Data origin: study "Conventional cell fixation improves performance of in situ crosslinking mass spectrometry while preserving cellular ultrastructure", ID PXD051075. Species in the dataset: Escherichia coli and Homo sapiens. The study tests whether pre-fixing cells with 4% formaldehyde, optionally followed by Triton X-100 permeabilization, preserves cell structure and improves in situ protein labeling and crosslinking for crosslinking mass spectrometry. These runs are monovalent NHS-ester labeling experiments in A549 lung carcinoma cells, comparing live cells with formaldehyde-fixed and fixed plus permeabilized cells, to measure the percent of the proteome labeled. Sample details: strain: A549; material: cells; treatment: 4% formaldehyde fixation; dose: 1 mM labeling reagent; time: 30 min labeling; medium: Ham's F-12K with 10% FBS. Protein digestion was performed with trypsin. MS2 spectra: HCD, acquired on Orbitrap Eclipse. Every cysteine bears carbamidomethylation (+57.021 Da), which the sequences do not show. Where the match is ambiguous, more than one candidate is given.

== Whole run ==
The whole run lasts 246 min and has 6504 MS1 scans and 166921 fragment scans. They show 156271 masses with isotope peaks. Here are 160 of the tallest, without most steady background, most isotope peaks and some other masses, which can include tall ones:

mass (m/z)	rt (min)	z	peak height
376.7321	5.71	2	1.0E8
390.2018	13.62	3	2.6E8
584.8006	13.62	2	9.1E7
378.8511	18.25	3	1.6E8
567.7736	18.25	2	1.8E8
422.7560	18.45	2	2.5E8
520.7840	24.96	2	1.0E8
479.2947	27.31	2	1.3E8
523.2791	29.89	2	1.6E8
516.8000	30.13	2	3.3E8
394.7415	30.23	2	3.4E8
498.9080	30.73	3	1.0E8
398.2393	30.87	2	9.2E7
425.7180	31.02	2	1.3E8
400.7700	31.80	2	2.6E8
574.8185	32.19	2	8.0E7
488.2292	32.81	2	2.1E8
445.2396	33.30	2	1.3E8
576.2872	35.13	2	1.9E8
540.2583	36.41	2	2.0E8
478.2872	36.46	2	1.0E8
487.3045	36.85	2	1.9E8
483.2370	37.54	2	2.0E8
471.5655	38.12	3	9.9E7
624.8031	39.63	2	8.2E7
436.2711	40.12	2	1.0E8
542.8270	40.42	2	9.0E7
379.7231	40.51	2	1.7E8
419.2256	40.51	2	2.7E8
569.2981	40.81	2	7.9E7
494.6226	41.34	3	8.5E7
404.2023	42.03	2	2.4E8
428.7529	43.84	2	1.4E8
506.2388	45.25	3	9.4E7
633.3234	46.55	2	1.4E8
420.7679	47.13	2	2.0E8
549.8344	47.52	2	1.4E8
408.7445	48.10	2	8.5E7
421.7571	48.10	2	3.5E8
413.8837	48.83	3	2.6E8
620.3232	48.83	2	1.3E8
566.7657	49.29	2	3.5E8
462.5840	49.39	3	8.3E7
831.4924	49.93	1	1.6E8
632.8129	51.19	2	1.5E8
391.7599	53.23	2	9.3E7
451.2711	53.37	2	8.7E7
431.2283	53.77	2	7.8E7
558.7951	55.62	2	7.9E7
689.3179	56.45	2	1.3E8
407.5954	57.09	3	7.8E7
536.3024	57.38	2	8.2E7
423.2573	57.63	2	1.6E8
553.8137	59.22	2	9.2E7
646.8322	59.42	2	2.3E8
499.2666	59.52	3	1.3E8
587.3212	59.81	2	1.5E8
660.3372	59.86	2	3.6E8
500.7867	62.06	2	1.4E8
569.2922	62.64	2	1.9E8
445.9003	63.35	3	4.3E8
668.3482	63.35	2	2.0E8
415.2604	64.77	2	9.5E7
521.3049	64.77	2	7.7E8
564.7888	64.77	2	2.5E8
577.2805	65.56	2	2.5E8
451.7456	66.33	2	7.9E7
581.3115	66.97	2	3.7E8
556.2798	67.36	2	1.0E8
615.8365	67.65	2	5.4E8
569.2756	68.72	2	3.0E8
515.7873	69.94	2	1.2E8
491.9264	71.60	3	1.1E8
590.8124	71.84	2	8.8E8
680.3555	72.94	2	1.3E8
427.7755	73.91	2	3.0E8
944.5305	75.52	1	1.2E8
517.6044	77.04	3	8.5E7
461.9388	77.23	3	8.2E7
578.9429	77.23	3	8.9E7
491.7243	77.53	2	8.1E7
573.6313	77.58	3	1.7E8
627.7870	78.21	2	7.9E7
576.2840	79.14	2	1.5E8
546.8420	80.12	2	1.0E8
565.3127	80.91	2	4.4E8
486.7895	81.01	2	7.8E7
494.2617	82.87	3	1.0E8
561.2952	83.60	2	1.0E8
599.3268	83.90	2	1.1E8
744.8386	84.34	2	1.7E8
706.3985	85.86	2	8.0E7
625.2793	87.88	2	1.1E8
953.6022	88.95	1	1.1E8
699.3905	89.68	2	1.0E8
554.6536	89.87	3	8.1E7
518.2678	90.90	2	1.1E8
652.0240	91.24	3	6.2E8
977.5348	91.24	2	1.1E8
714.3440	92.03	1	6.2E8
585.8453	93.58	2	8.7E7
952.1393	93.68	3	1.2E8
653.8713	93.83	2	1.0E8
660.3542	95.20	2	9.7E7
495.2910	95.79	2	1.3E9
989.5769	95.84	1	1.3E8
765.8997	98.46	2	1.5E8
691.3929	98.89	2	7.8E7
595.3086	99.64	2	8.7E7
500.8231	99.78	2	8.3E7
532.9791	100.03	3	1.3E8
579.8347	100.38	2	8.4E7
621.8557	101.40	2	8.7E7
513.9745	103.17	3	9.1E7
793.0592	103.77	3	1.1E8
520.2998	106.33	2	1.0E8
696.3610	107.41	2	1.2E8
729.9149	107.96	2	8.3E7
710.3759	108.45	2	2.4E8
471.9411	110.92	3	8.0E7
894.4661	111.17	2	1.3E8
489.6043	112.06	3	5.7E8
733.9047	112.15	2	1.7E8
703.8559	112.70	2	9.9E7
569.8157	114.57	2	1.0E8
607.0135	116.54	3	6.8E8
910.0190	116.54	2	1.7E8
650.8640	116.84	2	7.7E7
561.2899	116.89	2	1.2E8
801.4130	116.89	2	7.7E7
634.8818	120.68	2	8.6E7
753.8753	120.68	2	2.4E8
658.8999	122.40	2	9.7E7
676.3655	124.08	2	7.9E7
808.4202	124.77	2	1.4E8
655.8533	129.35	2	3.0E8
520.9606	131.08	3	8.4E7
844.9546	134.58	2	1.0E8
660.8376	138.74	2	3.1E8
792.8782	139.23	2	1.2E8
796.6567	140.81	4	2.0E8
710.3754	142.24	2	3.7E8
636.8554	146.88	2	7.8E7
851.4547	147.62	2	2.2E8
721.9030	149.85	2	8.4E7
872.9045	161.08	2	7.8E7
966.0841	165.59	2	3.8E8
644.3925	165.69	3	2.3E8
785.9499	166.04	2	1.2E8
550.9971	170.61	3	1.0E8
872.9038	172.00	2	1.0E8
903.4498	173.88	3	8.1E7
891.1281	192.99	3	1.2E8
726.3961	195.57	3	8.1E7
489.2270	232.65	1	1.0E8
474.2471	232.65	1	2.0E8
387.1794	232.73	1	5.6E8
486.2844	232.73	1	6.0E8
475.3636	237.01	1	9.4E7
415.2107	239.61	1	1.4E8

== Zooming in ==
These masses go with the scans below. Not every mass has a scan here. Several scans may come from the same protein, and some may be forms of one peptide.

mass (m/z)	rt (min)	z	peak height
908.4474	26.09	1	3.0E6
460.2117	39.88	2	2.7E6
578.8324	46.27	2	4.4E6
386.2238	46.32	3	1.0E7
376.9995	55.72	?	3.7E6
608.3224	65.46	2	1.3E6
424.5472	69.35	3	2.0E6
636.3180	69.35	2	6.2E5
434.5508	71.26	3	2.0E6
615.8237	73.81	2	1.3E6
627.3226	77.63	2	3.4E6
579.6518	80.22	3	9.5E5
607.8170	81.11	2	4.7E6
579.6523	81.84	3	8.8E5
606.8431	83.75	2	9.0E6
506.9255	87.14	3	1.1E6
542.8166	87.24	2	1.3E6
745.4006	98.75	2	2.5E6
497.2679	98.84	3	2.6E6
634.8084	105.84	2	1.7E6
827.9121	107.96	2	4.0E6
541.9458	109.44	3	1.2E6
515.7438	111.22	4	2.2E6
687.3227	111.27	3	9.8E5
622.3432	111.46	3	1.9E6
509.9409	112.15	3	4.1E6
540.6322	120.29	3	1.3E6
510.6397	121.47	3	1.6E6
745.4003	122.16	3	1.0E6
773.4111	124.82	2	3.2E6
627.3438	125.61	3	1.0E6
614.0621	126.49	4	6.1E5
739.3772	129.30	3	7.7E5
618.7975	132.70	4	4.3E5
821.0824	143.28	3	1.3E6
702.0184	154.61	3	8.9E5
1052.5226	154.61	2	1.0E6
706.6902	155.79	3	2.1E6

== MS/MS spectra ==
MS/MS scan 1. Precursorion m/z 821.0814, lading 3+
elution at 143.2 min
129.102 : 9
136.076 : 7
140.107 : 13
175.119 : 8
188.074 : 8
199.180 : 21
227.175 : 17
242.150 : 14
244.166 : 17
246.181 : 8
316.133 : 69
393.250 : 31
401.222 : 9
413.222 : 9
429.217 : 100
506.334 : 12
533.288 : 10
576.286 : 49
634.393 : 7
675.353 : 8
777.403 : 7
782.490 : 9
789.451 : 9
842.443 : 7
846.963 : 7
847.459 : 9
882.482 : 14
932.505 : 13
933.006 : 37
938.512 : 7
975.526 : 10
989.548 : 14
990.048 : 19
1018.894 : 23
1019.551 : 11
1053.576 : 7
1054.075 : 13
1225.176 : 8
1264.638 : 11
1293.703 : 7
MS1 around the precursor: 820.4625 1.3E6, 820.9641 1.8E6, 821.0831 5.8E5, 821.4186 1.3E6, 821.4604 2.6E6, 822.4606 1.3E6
Ion assignments: nothing assigned
Candidate peptides: no confident match

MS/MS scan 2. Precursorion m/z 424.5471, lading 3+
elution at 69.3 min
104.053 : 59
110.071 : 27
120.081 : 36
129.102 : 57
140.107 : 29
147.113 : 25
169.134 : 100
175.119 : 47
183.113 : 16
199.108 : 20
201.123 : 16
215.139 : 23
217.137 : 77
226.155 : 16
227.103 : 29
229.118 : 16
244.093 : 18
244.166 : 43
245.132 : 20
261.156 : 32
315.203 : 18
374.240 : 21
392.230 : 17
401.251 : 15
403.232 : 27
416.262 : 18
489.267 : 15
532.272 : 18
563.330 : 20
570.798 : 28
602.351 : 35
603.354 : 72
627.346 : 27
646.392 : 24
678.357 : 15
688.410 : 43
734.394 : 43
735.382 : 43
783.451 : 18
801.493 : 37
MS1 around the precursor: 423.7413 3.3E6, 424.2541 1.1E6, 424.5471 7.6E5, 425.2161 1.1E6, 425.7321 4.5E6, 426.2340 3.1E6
Ion assignments:
m/z 147.113: y1
m/z 244.166: y2
m/z 315.203: y3
m/z 646.392: y5
m/z 783.451: y6
m/z 392.230: y6++
m/z 570.798: y9++
m/z 129.102: y1-H2O
m/z 226.155: y2-H2O
m/z 403.232: internal FK(prop)A
m/z 104.053: imm(M)
m/z 110.071: imm(H)
m/z 120.081: imm(F)
Candidate peptides:
1) MPEMHFK(prop)APK	0.90

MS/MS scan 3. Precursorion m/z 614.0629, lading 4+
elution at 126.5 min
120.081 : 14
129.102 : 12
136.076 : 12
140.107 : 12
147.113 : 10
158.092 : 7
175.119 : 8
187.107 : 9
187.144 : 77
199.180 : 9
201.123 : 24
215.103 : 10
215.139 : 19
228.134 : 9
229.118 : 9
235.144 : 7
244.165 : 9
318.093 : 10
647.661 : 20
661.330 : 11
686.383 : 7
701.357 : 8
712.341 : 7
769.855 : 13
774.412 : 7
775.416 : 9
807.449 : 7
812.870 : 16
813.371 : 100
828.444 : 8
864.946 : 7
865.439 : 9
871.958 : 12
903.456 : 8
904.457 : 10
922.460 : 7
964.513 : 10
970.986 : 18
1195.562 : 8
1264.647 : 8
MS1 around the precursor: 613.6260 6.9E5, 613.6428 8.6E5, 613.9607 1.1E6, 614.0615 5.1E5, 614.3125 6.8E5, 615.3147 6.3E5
Ion assignments:
m/z 147.113: y1
m/z 244.165: y2
m/z 1264.647: y10
m/z 701.357: y11++
m/z 864.946: y14++
m/z 922.460: y15++
m/z 970.986: y16++
m/z 647.661: y16+++
m/z 215.103: b2
m/z 129.102: y1-H2O
m/z 187.107: a2
Candidate peptides:
1) VDINAPDVEVHGPDWHLK(prop)MPK	0.35

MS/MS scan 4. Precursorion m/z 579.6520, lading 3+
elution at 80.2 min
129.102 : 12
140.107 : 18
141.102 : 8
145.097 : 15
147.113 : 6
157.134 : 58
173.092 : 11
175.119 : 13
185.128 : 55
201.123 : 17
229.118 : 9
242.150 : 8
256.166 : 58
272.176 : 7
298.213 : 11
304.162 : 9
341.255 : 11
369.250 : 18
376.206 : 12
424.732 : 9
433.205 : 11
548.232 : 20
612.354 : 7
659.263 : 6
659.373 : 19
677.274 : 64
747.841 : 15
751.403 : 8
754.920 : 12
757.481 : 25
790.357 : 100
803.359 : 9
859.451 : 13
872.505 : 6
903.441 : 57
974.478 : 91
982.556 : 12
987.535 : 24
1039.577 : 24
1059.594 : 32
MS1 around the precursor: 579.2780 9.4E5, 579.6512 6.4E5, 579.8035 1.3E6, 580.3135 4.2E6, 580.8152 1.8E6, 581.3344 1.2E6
Ion assignments:
m/z 147.113: y1
m/z 982.556: y9
m/z 1039.577: y10
m/z 612.354: y11++
m/z 754.920: y14++
m/z 229.118: b2
m/z 129.102: y1-H2O
m/z 201.123: a2
Candidate peptides:
1) VEGDLK(prop)GPEVDIKGPK	0.20
2) VEGDLK(prop)GPEVDLKGPK	0.20
The sequence fits with Ile and with Leu.

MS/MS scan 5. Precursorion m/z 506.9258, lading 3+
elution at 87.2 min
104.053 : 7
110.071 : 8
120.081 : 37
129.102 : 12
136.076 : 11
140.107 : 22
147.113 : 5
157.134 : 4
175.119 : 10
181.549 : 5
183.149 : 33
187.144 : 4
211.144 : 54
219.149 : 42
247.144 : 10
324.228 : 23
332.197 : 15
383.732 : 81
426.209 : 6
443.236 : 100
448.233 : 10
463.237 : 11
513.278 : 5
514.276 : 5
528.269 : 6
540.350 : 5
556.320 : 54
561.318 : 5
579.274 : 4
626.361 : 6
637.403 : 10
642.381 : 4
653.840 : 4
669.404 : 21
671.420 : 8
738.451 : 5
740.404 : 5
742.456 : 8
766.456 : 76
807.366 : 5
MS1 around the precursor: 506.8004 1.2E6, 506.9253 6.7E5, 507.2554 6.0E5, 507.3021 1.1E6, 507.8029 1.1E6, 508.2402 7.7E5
Ion assignments:
m/z 147.113: y1
m/z 513.278: y4
m/z 626.361: y5
m/z 740.404: y6
m/z 528.269: y9++
m/z 332.197: b2
m/z 463.237: b3
m/z 129.102: y1-H2O
m/z 104.053: imm(M)
m/z 110.071: imm(H)
m/z 120.081: imm(F)
Candidate peptides:
1) FK(prop)MPSMNIQTHK with an M+1 precursor	0.40

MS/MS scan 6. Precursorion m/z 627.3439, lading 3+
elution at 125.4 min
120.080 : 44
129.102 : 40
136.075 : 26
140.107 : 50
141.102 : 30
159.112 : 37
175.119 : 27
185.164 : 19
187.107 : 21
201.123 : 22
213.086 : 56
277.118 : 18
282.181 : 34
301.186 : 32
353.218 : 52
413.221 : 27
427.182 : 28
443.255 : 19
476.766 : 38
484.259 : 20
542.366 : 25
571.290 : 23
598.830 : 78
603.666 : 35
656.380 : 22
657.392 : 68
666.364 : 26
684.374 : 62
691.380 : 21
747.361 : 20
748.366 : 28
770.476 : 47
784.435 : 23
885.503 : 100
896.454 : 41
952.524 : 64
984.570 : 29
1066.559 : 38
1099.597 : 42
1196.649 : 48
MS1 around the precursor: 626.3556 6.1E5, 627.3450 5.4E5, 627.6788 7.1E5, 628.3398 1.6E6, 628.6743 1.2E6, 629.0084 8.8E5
Ion assignments: nothing assigned
Candidate peptides: no reliable match

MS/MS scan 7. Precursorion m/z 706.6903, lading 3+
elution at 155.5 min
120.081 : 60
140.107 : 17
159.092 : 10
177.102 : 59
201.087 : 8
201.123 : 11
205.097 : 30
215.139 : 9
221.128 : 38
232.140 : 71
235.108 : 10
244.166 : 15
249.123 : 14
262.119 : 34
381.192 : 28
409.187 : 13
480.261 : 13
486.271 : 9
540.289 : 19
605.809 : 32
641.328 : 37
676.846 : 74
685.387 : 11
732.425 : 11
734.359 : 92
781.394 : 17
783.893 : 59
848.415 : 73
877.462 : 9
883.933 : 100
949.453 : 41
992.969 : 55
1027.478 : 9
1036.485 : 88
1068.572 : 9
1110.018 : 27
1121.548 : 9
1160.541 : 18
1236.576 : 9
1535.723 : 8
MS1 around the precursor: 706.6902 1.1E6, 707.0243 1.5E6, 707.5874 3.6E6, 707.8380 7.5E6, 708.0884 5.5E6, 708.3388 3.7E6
Ion assignments: nothing assigned
Candidate peptides: no peptide assigned

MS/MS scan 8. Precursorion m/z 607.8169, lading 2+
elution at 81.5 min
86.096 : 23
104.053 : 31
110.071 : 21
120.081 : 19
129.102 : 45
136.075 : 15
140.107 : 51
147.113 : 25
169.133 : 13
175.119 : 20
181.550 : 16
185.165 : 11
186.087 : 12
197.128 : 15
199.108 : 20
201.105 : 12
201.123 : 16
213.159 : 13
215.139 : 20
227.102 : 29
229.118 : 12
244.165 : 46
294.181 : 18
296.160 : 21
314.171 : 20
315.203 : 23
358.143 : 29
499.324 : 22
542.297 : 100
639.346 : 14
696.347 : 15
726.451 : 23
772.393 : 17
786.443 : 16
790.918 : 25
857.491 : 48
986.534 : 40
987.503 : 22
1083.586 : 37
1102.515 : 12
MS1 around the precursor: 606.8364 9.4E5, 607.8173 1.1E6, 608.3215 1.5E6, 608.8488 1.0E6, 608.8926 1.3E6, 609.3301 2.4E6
Ion assignments:
m/z 147.113: y1
m/z 244.165: y2
m/z 315.203: y3
m/z 499.324: y4
m/z 726.451: y6
m/z 857.491: y7
m/z 986.534: y8
m/z 1083.586: y9
m/z 542.297: y9++
m/z 358.143: b3
m/z 129.102: y1-H2O
m/z 201.105: a2
m/z 199.108: internal PE-CO
m/z 227.102: internal PE
m/z 86.096: imm(L/I)
m/z 104.053: imm(M)
Candidate peptides:
1) MPEMNIK(prop)APK	0.90

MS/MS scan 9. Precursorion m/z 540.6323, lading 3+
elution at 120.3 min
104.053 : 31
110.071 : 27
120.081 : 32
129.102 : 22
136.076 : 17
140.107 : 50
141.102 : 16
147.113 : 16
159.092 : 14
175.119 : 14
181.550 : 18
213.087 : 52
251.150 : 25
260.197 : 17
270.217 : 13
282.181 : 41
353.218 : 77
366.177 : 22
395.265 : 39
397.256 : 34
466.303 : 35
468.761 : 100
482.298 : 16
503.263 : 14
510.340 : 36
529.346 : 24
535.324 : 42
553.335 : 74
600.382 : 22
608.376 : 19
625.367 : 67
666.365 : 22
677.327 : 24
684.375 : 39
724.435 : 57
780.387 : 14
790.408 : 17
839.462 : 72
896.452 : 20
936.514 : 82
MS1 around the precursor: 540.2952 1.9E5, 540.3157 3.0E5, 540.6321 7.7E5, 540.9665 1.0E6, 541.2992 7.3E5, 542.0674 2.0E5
Ion assignments: nothing assigned
Candidate peptides: none found

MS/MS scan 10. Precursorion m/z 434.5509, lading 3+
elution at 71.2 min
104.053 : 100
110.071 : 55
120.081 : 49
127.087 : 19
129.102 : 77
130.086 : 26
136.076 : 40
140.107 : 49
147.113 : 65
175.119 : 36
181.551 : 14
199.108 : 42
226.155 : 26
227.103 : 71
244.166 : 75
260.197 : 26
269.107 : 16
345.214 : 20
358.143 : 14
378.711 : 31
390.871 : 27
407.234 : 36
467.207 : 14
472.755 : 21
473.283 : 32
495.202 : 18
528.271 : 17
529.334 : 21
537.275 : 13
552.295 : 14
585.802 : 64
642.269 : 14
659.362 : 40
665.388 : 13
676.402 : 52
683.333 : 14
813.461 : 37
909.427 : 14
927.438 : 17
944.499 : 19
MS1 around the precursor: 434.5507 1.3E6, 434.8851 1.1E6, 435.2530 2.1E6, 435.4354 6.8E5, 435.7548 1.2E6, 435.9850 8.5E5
Ion assignments:
m/z 147.113: y1
m/z 244.166: y2
m/z 345.214: y3
m/z 529.334: y4
m/z 676.402: y5
m/z 813.461: y6
m/z 407.234: y6++
m/z 944.499: y7
m/z 472.755: y7++
m/z 537.275: y8++
m/z 585.802: y9++
m/z 390.871: y9+++
m/z 358.143: b3
m/z 129.102: y1-H2O
m/z 130.086: y1-NH3
m/z 226.155: y2-H2O
m/z 528.271: y8-H2O++
m/z 199.108: internal TP
m/z 227.103: internal PE
m/z 269.107: internal MH
m/z 495.202: internal PEMH
m/z 642.269: internal PEMHF
m/z 104.053: imm(M)
m/z 110.071: imm(H)
m/z 120.081: imm(F)
Candidate peptides:
1) MPEMHFK(prop)TPK	0.90

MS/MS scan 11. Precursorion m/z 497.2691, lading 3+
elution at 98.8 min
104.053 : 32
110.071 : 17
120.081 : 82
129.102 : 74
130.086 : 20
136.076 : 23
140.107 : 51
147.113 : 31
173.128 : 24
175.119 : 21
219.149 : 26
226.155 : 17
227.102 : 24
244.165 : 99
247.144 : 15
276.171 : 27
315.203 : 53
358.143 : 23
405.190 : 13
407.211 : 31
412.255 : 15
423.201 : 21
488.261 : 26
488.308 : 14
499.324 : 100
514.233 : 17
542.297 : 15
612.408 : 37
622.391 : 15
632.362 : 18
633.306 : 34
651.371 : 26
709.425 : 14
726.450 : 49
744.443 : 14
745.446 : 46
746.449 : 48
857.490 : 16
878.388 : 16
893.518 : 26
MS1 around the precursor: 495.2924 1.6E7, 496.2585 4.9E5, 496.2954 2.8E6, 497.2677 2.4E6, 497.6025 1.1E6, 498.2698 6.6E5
Compared with scan 8, the neutral mass is about 275.17 Da heavier. Shared peaks include that scan's y1, y2, y3, y4, y6, y7 and y9++. Moved by the same mass: scan 8's b3 to 633.306 (b5 here).
Ion assignments:
m/z 147.113: y1
m/z 244.165: y2
m/z 315.203: y3
m/z 499.324: y4
m/z 612.408: y5
m/z 726.450: y6
m/z 857.490: y7
m/z 542.297: y9++
m/z 276.171: b2
m/z 407.211: b3
m/z 633.306: b5
m/z 878.388: b7
m/z 129.102: y1-H2O
m/z 130.086: y1-NH3
m/z 226.155: y2-H2O
m/z 709.425: y6-NH3
m/z 227.102: internal PE
m/z 358.143: internal MPE
m/z 412.255: internal NIK(prop)
m/z 104.053: imm(M)
m/z 120.081: imm(F)
Candidate peptides:
1) FKMPEMNIK(prop)APK	0.90

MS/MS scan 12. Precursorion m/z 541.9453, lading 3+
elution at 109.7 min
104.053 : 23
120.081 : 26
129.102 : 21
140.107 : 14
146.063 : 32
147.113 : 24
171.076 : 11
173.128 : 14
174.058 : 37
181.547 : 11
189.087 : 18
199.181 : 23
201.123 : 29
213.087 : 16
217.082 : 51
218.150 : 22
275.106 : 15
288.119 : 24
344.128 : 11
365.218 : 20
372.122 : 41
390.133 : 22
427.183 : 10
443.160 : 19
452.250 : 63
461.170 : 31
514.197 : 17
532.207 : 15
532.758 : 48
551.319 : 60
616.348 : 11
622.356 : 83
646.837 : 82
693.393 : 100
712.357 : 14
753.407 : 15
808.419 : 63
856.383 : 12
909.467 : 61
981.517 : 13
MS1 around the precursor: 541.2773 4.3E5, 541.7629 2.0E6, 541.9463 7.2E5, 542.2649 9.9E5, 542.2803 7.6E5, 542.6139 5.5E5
Ion assignments:
m/z 147.113: y1
m/z 616.348: y5
m/z 753.407: y6
m/z 981.517: y8
m/z 646.837: y11++
m/z 712.357: y12++
m/z 201.123: b2
m/z 129.102: y1-H2O
m/z 173.128: a2
m/z 104.053: imm(M)
Candidate peptides:
1) ISMPDVDLHMK(prop)GPK	0.35

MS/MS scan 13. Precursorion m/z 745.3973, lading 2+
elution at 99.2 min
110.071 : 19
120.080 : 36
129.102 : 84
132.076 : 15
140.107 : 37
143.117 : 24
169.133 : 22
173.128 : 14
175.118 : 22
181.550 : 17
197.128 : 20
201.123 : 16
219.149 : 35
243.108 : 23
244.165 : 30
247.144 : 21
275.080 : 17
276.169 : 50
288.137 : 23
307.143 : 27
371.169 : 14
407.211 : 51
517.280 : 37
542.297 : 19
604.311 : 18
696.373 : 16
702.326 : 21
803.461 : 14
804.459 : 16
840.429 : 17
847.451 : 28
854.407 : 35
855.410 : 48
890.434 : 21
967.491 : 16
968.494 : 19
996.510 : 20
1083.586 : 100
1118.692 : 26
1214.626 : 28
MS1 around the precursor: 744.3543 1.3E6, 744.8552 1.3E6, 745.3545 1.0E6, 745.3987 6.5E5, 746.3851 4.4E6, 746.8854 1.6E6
Ion assignments:
m/z 244.165: y2
m/z 1083.586: y9
m/z 542.297: y9++
m/z 1214.626: y10
m/z 276.169: b2
m/z 407.211: b3
m/z 129.102: y1-H2O
m/z 120.080: imm(F)
Candidate peptides:
1) FKMPEMNIK(prop)APK	0.35

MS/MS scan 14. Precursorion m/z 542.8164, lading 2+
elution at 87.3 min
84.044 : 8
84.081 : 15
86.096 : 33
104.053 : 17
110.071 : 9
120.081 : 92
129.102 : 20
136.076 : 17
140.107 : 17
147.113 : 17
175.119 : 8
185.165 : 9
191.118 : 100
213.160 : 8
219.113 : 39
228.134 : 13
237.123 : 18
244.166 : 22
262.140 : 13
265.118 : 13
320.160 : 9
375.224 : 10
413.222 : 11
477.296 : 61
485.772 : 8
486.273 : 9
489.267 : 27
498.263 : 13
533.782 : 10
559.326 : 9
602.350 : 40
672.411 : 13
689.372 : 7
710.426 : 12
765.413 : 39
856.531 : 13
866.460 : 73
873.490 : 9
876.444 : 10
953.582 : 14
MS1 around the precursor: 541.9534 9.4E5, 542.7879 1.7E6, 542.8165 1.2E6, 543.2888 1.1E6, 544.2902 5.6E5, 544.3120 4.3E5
Ion assignments:
m/z 147.113: y1
m/z 244.166: y2
m/z 559.326: y4
m/z 672.411: y5
m/z 856.531: y6
m/z 953.582: y7
m/z 477.296: y7++
m/z 413.222: b3
m/z 710.426: b5
m/z 129.102: y1-H2O
m/z 84.081: imm(K-NH3)
m/z 86.096: imm(L/I)
m/z 104.053: imm(M)
Candidate peptides:
1) MPK(prop)IK(prop)MPK	0.90

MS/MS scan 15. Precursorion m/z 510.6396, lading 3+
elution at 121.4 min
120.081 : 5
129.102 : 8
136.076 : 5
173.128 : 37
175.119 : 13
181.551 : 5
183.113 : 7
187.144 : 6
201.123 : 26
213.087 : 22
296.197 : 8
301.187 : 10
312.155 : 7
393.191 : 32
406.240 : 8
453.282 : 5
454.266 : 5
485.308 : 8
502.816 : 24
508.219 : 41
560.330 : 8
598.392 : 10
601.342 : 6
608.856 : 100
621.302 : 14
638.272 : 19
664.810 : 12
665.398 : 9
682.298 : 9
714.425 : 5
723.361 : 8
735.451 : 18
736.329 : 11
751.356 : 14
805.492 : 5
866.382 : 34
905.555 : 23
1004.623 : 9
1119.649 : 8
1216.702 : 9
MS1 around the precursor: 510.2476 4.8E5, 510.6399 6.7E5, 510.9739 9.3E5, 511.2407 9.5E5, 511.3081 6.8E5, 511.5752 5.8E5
Ion assignments:
m/z 301.187: y3
m/z 485.308: y4
m/z 598.392: y5
m/z 735.451: y6
m/z 905.555: y8
m/z 453.282: y8++
m/z 1004.623: y9
m/z 502.816: y9++
m/z 1119.649: y10
m/z 560.330: y10++
m/z 1216.702: y11
m/z 608.856: y11++
m/z 406.240: y11+++
m/z 665.398: y12++
m/z 201.123: b2
m/z 129.102: y1-H2O
m/z 183.113: b2-H2O
m/z 296.197: b3-H2O
m/z 173.128: a2
m/z 213.087: internal PD
m/z 312.155: internal PDV
Candidate peptides:
1) ISIPDVGLHLK(prop)GPK	0.90

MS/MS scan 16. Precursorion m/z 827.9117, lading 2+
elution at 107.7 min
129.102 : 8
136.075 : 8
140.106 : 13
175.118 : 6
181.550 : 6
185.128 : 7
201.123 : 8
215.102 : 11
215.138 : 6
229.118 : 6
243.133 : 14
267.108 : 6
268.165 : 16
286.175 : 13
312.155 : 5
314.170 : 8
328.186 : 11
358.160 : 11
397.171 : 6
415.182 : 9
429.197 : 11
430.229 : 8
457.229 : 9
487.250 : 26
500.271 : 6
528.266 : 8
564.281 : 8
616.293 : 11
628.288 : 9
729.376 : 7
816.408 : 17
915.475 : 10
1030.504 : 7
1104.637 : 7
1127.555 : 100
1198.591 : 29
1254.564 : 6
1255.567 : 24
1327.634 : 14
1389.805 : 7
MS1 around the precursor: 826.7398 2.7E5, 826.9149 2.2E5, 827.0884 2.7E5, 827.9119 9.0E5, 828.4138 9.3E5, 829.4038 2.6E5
Ion assignments:
m/z 430.229: y4
m/z 487.250: y5
m/z 616.293: y6
m/z 729.376: y7
m/z 816.408: y8
m/z 915.475: y9
m/z 1030.504: y10
m/z 1127.555: y11
m/z 564.281: y11++
m/z 1198.591: y12
m/z 1327.634: y13
m/z 215.102: b2
m/z 328.186: b3
m/z 457.229: b4
m/z 528.266: b5
m/z 129.102: y1-H2O
m/z 500.271: a5
m/z 201.123: internal SL
m/z 215.138: internal IE-CO
m/z 229.118: internal DI
m/z 243.133: internal IE
m/z 312.155: internal PDV
m/z 314.170: internal IEA
m/z 358.160: internal DIE
m/z 429.197: internal DIEA
Candidate peptides:
1) VDIEAPDVSLEGPEGK	0.99

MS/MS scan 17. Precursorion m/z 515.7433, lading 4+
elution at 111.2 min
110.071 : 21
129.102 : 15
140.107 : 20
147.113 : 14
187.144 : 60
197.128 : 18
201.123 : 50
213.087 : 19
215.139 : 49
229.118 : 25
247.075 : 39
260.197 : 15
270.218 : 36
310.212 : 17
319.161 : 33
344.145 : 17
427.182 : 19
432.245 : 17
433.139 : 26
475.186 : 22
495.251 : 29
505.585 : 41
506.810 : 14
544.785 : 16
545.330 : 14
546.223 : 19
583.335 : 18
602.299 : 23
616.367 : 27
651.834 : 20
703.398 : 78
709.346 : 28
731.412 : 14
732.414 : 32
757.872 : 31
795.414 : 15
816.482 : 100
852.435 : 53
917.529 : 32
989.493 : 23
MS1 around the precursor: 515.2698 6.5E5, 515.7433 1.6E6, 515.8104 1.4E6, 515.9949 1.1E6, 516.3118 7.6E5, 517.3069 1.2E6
Ion assignments:
m/z 147.113: y1
m/z 260.197: y2
m/z 583.335: y4
m/z 795.414: y6
m/z 852.435: y7
m/z 989.493: y8
m/z 495.251: y8++
m/z 544.785: y9++
m/z 602.299: y10++
m/z 651.834: y11++
m/z 709.346: y12++
m/z 757.872: y13++
m/z 505.585: y13+++
m/z 247.075: b2
m/z 475.186: b4
m/z 546.223: b5
m/z 129.102: y1-H2O
m/z 344.145: internal DID
m/z 427.182: internal PDVD
m/z 110.071: imm(H)
Candidate peptides:
1) MDIDAPDVDVHGPDWHLK	0.99
Looks chimeric with: LTLSALLDGK/2 at m/z 515.81, with b2 215.139, y3 319.161, y4 432.245, y5 545.330, y6 616.367, y7 703.398, y8 816.482, y9 917.529

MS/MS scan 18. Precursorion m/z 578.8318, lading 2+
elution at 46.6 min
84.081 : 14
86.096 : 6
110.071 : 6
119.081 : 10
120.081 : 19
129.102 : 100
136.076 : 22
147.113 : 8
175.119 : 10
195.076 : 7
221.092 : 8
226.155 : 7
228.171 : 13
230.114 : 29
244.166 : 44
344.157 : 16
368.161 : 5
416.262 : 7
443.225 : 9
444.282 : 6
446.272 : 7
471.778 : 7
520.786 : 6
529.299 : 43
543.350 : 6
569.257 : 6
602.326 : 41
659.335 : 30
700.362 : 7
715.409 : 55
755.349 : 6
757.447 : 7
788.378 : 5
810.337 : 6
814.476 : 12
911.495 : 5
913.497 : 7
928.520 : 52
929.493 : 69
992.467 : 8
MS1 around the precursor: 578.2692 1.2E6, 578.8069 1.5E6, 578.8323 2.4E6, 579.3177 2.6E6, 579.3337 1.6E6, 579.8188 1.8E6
Ion assignments:
m/z 147.113: y1
m/z 244.166: y2
m/z 444.282: y4
m/z 543.350: y5
m/z 757.447: y7
m/z 929.493: y9
m/z 529.299: y10++
m/z 228.171: b2
m/z 913.497: b9
m/z 129.102: y1-H2O
m/z 226.155: y2-H2O
m/z 520.786: y10-NH3++
m/z 84.081: imm(K-NH3)
m/z 86.096: imm(L/I)
Candidate peptides:
1) VKGDVDVSLPK	0.99
Looks chimeric with: YGFEPTQEGK/2 at m/z 578.27, with b2 221.092, b3 368.161, y6 659.335, y7 788.378, y9 992.467

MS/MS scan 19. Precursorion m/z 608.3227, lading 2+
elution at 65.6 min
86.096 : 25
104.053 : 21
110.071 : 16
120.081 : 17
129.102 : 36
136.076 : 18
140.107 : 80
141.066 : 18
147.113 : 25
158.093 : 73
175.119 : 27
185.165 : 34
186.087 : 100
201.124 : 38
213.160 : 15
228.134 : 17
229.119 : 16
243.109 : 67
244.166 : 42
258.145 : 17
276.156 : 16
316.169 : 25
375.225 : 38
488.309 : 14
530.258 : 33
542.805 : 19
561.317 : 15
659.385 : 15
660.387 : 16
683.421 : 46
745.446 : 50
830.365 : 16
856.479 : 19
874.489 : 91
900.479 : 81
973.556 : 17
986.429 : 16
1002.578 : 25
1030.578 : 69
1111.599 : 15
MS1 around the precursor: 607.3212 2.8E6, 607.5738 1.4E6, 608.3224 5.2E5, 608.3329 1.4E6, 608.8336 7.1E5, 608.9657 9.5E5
Ion assignments:
m/z 147.113: y1
m/z 244.166: y2
m/z 900.479: y9
m/z 542.805: y10++
m/z 316.169: b2
m/z 129.102: y1-H2O
m/z 86.096: imm(L/I)
m/z 104.053: imm(M)
Candidate peptides:
1) MK(prop)GNVDISAPK	0.40

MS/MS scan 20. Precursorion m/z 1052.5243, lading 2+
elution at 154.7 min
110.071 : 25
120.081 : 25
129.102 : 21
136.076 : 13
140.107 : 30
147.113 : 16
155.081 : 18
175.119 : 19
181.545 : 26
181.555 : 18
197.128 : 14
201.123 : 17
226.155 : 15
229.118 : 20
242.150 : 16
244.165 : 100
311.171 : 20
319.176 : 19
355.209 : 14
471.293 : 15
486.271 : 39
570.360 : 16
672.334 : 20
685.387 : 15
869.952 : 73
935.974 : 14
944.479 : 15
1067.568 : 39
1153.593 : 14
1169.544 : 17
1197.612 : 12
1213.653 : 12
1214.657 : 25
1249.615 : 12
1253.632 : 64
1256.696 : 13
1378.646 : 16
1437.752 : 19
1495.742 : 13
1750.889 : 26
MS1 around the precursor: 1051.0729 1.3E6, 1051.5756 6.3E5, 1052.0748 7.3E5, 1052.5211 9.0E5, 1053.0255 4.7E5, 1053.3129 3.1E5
Ion assignments:
m/z 147.113: y1
m/z 244.165: y2
m/z 471.293: y4
m/z 570.360: y5
m/z 685.387: y6
m/z 1067.568: y10
m/z 1253.632: y12
m/z 1437.752: y13
m/z 869.952: y16++
m/z 129.102: y1-H2O
m/z 226.155: y2-H2O
m/z 155.081: internal PG
m/z 201.123: internal EV-CO
m/z 229.118: internal EV
m/z 242.150: internal K(prop)G
m/z 486.271: internal PGFK(prop)
m/z 672.334: internal PGFK(prop)GE
m/z 120.081: imm(F)
Candidate peptides:
1) FSMPGFK(prop)GEGPEVDVNLPK	0.90

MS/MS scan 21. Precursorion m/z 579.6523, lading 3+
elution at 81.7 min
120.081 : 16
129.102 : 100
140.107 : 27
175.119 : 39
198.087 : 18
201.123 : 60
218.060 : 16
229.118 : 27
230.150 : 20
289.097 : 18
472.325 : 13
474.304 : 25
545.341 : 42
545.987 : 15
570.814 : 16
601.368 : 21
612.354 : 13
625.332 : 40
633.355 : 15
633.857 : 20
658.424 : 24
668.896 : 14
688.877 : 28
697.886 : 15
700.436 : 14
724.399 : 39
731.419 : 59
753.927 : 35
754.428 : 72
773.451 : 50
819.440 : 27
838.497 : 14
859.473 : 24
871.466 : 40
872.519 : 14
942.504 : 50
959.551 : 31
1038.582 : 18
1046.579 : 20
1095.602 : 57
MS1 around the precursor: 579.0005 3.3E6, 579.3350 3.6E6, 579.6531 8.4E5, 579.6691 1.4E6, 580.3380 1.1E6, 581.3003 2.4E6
Ion assignments:
m/z 1038.582: y9
m/z 1095.602: y10
m/z 612.354: y11++
m/z 668.896: y12++
m/z 819.440: y15++
m/z 229.118: b2
m/z 129.102: y1-H2O
m/z 201.123: a2
Candidate peptides:
1) VEGDLKGPEVDIK(prop)GPK	0.15
2) VEGDLKGPEVDLK(prop)GPK	0.15
The sequence fits with Ile and with Leu.

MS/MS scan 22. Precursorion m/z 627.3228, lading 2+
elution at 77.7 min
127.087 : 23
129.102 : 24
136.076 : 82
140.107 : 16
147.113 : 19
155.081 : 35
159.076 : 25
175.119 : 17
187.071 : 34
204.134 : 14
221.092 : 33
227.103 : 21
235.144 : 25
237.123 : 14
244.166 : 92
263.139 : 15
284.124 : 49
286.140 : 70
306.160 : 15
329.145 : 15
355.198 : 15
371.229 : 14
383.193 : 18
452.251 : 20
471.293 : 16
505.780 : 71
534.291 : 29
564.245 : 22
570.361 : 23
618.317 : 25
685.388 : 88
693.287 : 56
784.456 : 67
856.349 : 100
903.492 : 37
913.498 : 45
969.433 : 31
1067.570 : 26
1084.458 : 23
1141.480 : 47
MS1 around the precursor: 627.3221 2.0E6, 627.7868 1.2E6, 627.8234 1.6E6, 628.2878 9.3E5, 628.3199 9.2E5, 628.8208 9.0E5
Relative to scan 20, this peptide measures about 850.40 Da lighter. The peaks in common include that scan's y1, y2, y4, y5, y6 and y10.
Ion assignments:
m/z 147.113: y1
m/z 244.166: y2
m/z 471.293: y4
m/z 570.361: y5
m/z 685.388: y6
m/z 784.456: y7
m/z 913.498: y8
m/z 505.780: y9++
m/z 1067.570: y10
m/z 534.291: y10++
m/z 187.071: b2
m/z 129.102: y1-H2O
m/z 159.076: a2
m/z 618.317: p-H2O++
m/z 284.124: internal EGP
m/z 329.145: internal DVN
m/z 383.193: internal GPEV
Candidate peptides:
1) GEGPEVDVNLPK	0.99
Looks chimeric with: LGDLYEEEMR/2 at m/z 627.79, with y1 175.119, b3 286.140, y2 306.160, y4 564.245, y5 693.287, y6 856.349, y7 969.433, y8 1084.458, y9 1141.480

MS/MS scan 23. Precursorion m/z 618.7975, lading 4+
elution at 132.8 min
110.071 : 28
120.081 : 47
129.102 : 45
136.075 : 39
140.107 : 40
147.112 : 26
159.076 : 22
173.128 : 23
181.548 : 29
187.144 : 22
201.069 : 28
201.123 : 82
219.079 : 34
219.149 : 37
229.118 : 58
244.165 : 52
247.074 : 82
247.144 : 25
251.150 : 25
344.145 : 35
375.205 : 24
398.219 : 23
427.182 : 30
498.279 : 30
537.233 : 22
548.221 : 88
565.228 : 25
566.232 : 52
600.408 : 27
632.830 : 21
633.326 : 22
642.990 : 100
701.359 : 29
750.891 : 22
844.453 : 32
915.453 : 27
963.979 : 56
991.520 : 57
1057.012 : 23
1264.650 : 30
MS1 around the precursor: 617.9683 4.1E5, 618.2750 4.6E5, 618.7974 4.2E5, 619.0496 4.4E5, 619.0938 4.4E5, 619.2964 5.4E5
Compared with scan 17, the neutral mass is about 412.22 Da heavier. The peaks in common include that scan's b2 and y1. Moved by the same mass, divided by the ion's charge: that scan's y7 to 1264.650 (y10 here), y8++ to 701.359 (y11++ here), y9++ to 750.891 (y12++ here), y12++ to 915.453 (y15++ here), y13++ to 963.979 (y16++ here).
Ion assignments:
m/z 147.112: y1
m/z 244.165: y2
m/z 375.205: y3
m/z 498.279: y7++
m/z 1264.650: y10
m/z 632.830: y10++
m/z 701.359: y11++
m/z 750.891: y12++
m/z 915.453: y15++
m/z 963.979: y16++
m/z 642.990: y16+++
m/z 1057.012: y18++
m/z 247.074: b2
m/z 129.102: y1-H2O
m/z 219.079: a2
m/z 344.145: internal DID
m/z 427.182: internal PDVD
m/z 110.071: imm(H)
m/z 633.326: y10++ iso1
Candidate peptides:
1) MDIDAPDVDVHGPDWHLK(prop)MPK	0.80

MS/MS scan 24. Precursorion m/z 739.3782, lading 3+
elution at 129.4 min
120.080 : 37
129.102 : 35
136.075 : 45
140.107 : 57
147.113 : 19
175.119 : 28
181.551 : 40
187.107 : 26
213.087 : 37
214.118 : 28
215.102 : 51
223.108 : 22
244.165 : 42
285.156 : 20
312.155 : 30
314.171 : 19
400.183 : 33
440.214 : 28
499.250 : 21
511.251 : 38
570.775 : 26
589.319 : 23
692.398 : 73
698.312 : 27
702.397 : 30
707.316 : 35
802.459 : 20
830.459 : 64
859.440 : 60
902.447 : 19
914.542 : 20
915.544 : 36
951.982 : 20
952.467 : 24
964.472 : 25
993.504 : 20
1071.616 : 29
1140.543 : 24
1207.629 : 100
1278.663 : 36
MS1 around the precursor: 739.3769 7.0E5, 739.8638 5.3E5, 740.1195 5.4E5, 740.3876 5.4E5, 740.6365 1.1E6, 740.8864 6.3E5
Ion assignments:
m/z 147.113: y1
m/z 244.165: y2
m/z 1207.629: y9
m/z 1278.663: y10
m/z 859.440: y14++
m/z 951.982: y16++
m/z 215.102: b2
m/z 314.171: b3
m/z 499.250: b5
m/z 129.102: y1-H2O
m/z 187.107: a2
m/z 285.156: internal VNA
m/z 312.155: internal PDV
m/z 400.183: internal DVNA
m/z 440.214: internal PDVQ
m/z 511.251: internal PDVQA
Candidate peptides:
1) VDVNAPDVQAPDWHLK(prop)MPK	0.35

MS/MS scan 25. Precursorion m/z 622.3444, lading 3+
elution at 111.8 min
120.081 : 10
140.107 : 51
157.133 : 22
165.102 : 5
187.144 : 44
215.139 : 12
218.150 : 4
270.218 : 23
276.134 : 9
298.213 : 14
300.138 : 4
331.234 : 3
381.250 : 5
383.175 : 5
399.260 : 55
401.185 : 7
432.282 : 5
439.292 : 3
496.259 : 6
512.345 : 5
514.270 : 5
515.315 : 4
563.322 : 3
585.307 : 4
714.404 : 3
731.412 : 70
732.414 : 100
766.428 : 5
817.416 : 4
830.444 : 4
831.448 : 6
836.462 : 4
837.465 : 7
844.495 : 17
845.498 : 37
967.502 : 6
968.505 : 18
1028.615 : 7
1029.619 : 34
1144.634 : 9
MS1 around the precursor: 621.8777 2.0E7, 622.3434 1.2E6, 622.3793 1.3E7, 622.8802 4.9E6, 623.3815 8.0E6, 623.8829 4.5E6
Ion assignments: nothing assigned
Candidate peptides: unidentified

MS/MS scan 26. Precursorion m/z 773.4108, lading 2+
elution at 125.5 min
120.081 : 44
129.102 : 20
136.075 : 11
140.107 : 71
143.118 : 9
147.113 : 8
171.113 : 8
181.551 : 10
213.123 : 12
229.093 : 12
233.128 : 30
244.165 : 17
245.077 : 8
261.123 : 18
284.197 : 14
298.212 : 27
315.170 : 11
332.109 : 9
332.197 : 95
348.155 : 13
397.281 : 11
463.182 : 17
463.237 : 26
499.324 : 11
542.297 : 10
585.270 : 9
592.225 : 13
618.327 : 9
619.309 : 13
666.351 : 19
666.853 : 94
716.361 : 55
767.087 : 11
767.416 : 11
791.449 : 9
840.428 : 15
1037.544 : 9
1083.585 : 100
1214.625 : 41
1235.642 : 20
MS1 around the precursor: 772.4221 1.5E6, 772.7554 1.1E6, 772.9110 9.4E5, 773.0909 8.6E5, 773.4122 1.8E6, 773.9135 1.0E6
Ion assignments:
m/z 147.113: y1
m/z 244.165: y2
m/z 499.324: y4
m/z 1083.585: y9
m/z 542.297: y9++
m/z 1214.625: y10
m/z 332.197: b2
m/z 463.237: b3
m/z 129.102: y1-H2O
m/z 315.170: b2-NH3
m/z 585.270: internal PEMNI
m/z 120.081: imm(F)
Candidate peptides:
1) FK(prop)MPEMNIK(prop)APK	0.40

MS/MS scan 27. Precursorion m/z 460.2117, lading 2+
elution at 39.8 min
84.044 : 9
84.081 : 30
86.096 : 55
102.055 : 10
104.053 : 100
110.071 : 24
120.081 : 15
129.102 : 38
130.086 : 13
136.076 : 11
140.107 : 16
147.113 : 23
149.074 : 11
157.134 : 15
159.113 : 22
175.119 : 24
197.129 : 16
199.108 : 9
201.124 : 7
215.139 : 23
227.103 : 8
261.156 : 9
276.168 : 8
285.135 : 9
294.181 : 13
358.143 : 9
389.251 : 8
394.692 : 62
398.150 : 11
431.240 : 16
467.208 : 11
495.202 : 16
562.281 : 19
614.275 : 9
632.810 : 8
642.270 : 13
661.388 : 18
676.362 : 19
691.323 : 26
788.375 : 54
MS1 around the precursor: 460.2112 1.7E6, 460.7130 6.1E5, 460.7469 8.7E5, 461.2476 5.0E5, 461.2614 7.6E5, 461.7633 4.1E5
Relative to scan 2, this peptide measures about 352.21 Da lighter. The peaks in common include that scan's y1. Shifted by that mass, divided by the ion's charge: scan 2's y5 to 294.181 (y2 here), y6 to 431.240 (y3 here), y9++ to 394.692 (y6++ here).
Ion assignments:
m/z 147.113: y1
m/z 294.181: y2
m/z 431.240: y3
m/z 562.281: y4
m/z 691.323: y5
m/z 788.375: y6
m/z 394.692: y6++
m/z 358.143: b3
m/z 129.102: y1-H2O
m/z 130.086: y1-NH3
m/z 199.108: internal PE-CO
m/z 227.103: internal PE
m/z 285.135: internal HF
m/z 398.150: internal EMH
m/z 495.202: internal PEMH
m/z 642.270: internal PEMHF
m/z 84.044: imm(E-H2O)
m/z 84.081: imm(K-NH3)
m/z 102.055: imm(E)
m/z 104.053: imm(M)
m/z 110.071: imm(H)
m/z 120.081: imm(F)
Candidate peptides:
1) MPEMHFK	0.99

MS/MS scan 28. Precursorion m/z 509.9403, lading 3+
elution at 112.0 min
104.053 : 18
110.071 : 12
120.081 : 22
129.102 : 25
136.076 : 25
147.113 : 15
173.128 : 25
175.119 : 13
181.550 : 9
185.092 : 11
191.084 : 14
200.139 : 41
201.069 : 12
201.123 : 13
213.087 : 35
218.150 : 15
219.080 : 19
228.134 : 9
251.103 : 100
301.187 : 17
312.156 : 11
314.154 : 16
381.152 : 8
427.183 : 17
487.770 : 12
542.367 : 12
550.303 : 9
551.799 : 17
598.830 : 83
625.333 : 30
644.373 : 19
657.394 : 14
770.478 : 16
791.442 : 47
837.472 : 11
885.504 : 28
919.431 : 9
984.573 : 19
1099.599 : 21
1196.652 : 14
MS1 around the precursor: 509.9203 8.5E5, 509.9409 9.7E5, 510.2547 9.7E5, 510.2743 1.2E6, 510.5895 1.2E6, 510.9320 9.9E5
Ion assignments:
m/z 147.113: y1
m/z 301.187: y3
m/z 542.367: y5
m/z 657.394: y6
m/z 770.478: y7
m/z 885.504: y8
m/z 984.573: y9
m/z 1099.599: y10
m/z 550.303: y10++
m/z 1196.652: y11
m/z 598.830: y11++
m/z 219.080: b2
m/z 129.102: y1-H2O
m/z 201.069: b2-H2O
m/z 314.154: b3-H2O
m/z 191.084: a2
m/z 312.156: internal PDV
m/z 427.183: internal PDVD
m/z 104.053: imm(M)
Candidate peptides:
1) MSLPDVDLDLKGPK	0.99

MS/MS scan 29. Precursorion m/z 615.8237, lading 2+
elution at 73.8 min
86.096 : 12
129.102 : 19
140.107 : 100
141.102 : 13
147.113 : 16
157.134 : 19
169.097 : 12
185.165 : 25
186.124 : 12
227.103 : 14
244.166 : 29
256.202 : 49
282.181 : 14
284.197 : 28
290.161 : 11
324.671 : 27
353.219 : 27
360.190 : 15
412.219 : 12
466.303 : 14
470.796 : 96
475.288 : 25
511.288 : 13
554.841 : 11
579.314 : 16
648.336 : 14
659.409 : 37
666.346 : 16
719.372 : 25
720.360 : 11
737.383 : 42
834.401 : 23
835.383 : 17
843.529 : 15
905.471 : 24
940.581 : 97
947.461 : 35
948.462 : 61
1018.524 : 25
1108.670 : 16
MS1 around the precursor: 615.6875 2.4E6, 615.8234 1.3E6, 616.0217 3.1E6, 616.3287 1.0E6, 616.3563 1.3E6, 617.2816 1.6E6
Ion assignments:
m/z 147.113: y1
m/z 244.166: y2
m/z 947.461: y9
m/z 284.197: b2
m/z 129.102: y1-H2O
m/z 256.202: a2
Candidate peptides:
1) VK(prop)GDMDVSVPK	0.40

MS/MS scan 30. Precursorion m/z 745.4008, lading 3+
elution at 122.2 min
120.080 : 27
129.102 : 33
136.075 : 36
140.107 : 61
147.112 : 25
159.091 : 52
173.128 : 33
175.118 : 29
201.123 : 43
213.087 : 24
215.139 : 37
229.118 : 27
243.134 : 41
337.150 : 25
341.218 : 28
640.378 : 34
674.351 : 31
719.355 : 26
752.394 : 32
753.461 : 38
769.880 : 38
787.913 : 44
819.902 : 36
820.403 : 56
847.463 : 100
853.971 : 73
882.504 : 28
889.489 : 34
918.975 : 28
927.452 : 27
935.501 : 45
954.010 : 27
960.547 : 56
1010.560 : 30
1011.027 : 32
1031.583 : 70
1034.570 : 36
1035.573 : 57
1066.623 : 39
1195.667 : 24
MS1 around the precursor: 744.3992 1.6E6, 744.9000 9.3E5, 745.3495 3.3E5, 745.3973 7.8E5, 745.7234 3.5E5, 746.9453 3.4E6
Ion assignments:
m/z 147.112: y1
m/z 1066.623: y10
m/z 1195.667: y11
m/z 853.971: y16++
m/z 889.489: y17++
m/z 954.010: y18++
m/z 1010.560: y19++
m/z 129.102: y1-H2O
Candidate peptides:
1) VDIEAPDVSLEGPEGK(prop)LKGPK	0.25
2) VDIEAPDVSLEGPEGKLK(prop)GPK	0.10
The fragments leave the site open.

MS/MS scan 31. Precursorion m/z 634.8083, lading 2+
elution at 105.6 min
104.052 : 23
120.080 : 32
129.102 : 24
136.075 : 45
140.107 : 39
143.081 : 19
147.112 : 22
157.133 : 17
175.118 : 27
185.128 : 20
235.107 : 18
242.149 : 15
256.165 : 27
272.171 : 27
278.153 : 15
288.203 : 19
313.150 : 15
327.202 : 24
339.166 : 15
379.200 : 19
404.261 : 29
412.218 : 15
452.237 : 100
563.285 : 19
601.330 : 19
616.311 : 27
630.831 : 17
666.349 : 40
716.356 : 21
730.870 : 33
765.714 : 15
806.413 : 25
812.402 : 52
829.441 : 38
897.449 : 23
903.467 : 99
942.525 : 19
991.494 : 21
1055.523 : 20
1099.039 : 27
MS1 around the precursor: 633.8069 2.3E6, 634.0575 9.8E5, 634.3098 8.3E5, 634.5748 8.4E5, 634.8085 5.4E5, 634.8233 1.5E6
Ion assignments:
m/z 175.118: y1
m/z 806.413: y7
m/z 903.467: y8
m/z 452.237: y8++
m/z 235.107: b2
m/z 104.052: imm(M)
m/z 120.080: imm(F)
Candidate peptides:
1) FSMPGFK(prop)GEGR	0.35

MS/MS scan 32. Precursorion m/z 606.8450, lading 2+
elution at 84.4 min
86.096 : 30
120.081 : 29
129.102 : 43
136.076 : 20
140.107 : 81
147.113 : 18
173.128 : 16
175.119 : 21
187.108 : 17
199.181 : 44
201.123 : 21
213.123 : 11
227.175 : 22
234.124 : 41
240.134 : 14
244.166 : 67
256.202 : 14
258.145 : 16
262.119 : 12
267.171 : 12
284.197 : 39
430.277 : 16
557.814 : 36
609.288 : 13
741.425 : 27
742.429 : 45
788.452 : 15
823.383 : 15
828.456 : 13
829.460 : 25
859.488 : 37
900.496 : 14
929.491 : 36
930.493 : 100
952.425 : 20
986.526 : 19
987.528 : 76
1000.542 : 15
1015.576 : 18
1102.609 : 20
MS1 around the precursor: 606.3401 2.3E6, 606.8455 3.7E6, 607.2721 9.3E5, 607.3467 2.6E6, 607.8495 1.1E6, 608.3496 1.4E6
Ion assignments:
m/z 147.113: y1
m/z 244.166: y2
m/z 929.491: y9
m/z 284.197: b2
m/z 129.102: y1-H2O
m/z 267.171: b2-NH3
m/z 256.202: a2
m/z 86.096: imm(L/I)
Candidate peptides:
1) VK(prop)GDVDVSLPK	0.40

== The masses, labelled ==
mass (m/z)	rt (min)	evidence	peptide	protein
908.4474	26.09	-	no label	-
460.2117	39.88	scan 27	MPEMHFK	AHNAK
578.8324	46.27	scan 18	VKGDVDVSLPK	AHNAK
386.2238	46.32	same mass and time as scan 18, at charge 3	VKGDVDVSLPK	AHNAK
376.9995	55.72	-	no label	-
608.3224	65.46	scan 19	MK(prop)GNVDISAPK (only a guess)	AHNAK, if the peptide is right
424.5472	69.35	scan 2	MPEMHFK(prop)APK	AHNAK
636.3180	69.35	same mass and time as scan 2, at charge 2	MPEMHFK(prop)APK	AHNAK
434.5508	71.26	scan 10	MPEMHFK(prop)TPK	AHNAK
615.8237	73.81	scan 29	VK(prop)GDMDVSVPK (only a guess)	AHNAK, if the peptide is right
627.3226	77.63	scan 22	GEGPEVDVNLPK	AHNAK
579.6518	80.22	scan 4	VEGDLK(prop)GPEVDIKGPK (only a guess)	AHNAK, if the peptide is right
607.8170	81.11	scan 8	MPEMNIK(prop)APK	AHNAK
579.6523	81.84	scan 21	VEGDLKGPEVDIK(prop)GPK (only a guess)	AHNAK, if the peptide is right
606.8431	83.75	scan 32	VK(prop)GDVDVSLPK (only a guess)	AHNAK, if the peptide is right
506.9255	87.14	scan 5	FK(prop)MPSMNIQTHK with an M+1 precursor (only a guess)	AHNAK, if the peptide is right
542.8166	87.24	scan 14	MPK(prop)IK(prop)MPK	AHNAK
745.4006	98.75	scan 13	FKMPEMNIK(prop)APK (only a guess)	AHNAK, if the peptide is right
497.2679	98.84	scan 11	FKMPEMNIK(prop)APK	AHNAK
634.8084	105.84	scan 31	FSMPGFK(prop)GEGR (only a guess)	AHNAK, if the peptide is right
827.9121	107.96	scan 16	VDIEAPDVSLEGPEGK	AHNAK
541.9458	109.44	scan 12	ISMPDVDLHMK(prop)GPK (only a guess)	AHNAK, if the peptide is right
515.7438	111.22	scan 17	MDIDAPDVDVHGPDWHLK	AHNAK
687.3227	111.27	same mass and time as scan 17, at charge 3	MDIDAPDVDVHGPDWHLK	AHNAK
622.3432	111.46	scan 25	no label	-
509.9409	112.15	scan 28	MSLPDVDLDLKGPK	AHNAK
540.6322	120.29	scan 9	no label	-
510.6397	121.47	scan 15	ISIPDVGLHLK(prop)GPK	AHNAK
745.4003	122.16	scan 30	VDIEAPDVSLEGPEGK(prop)LKGPK (only a guess)	AHNAK, if the peptide is right
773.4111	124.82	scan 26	FK(prop)MPEMNIK(prop)APK (only a guess)	AHNAK, if the peptide is right
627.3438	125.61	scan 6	no label	-
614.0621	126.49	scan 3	VDINAPDVEVHGPDWHLK(prop)MPK (only a guess)	AHNAK, if the peptide is right
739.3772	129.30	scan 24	VDVNAPDVQAPDWHLK(prop)MPK (only a guess)	AHNAK, if the peptide is right
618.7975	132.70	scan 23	MDIDAPDVDVHGPDWHLK(prop)MPK (uncertain)	AHNAK, if the peptide is right
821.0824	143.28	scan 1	no label	-
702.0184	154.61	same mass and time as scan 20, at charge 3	FSMPGFK(prop)GEGPEVDVNLPK	AHNAK
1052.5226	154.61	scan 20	FSMPGFK(prop)GEGPEVDVNLPK	AHNAK
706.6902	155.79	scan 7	no label	-

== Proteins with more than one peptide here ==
- Scans 2, 8, 10, 11, 14, 15, 16, 17, 18, 20, 22, 27 and 28: 13 peptides of Neuroblast differentiation-associated protein AHNAK (AHNAK, Q09666). These scans cover residues 934-945, 998-1005, 1067-1080, 1141-1152, 1162-1177, 1185-1194, 1313-1322, 1451-1464, 2030-2047, 2131-2141 and 2251-2269 of its 5890 residues. Scans 3, 4, 5, 12, 13, 19, 21, 23, 24, 26, 29, 30, 31 and 32 may belong here too.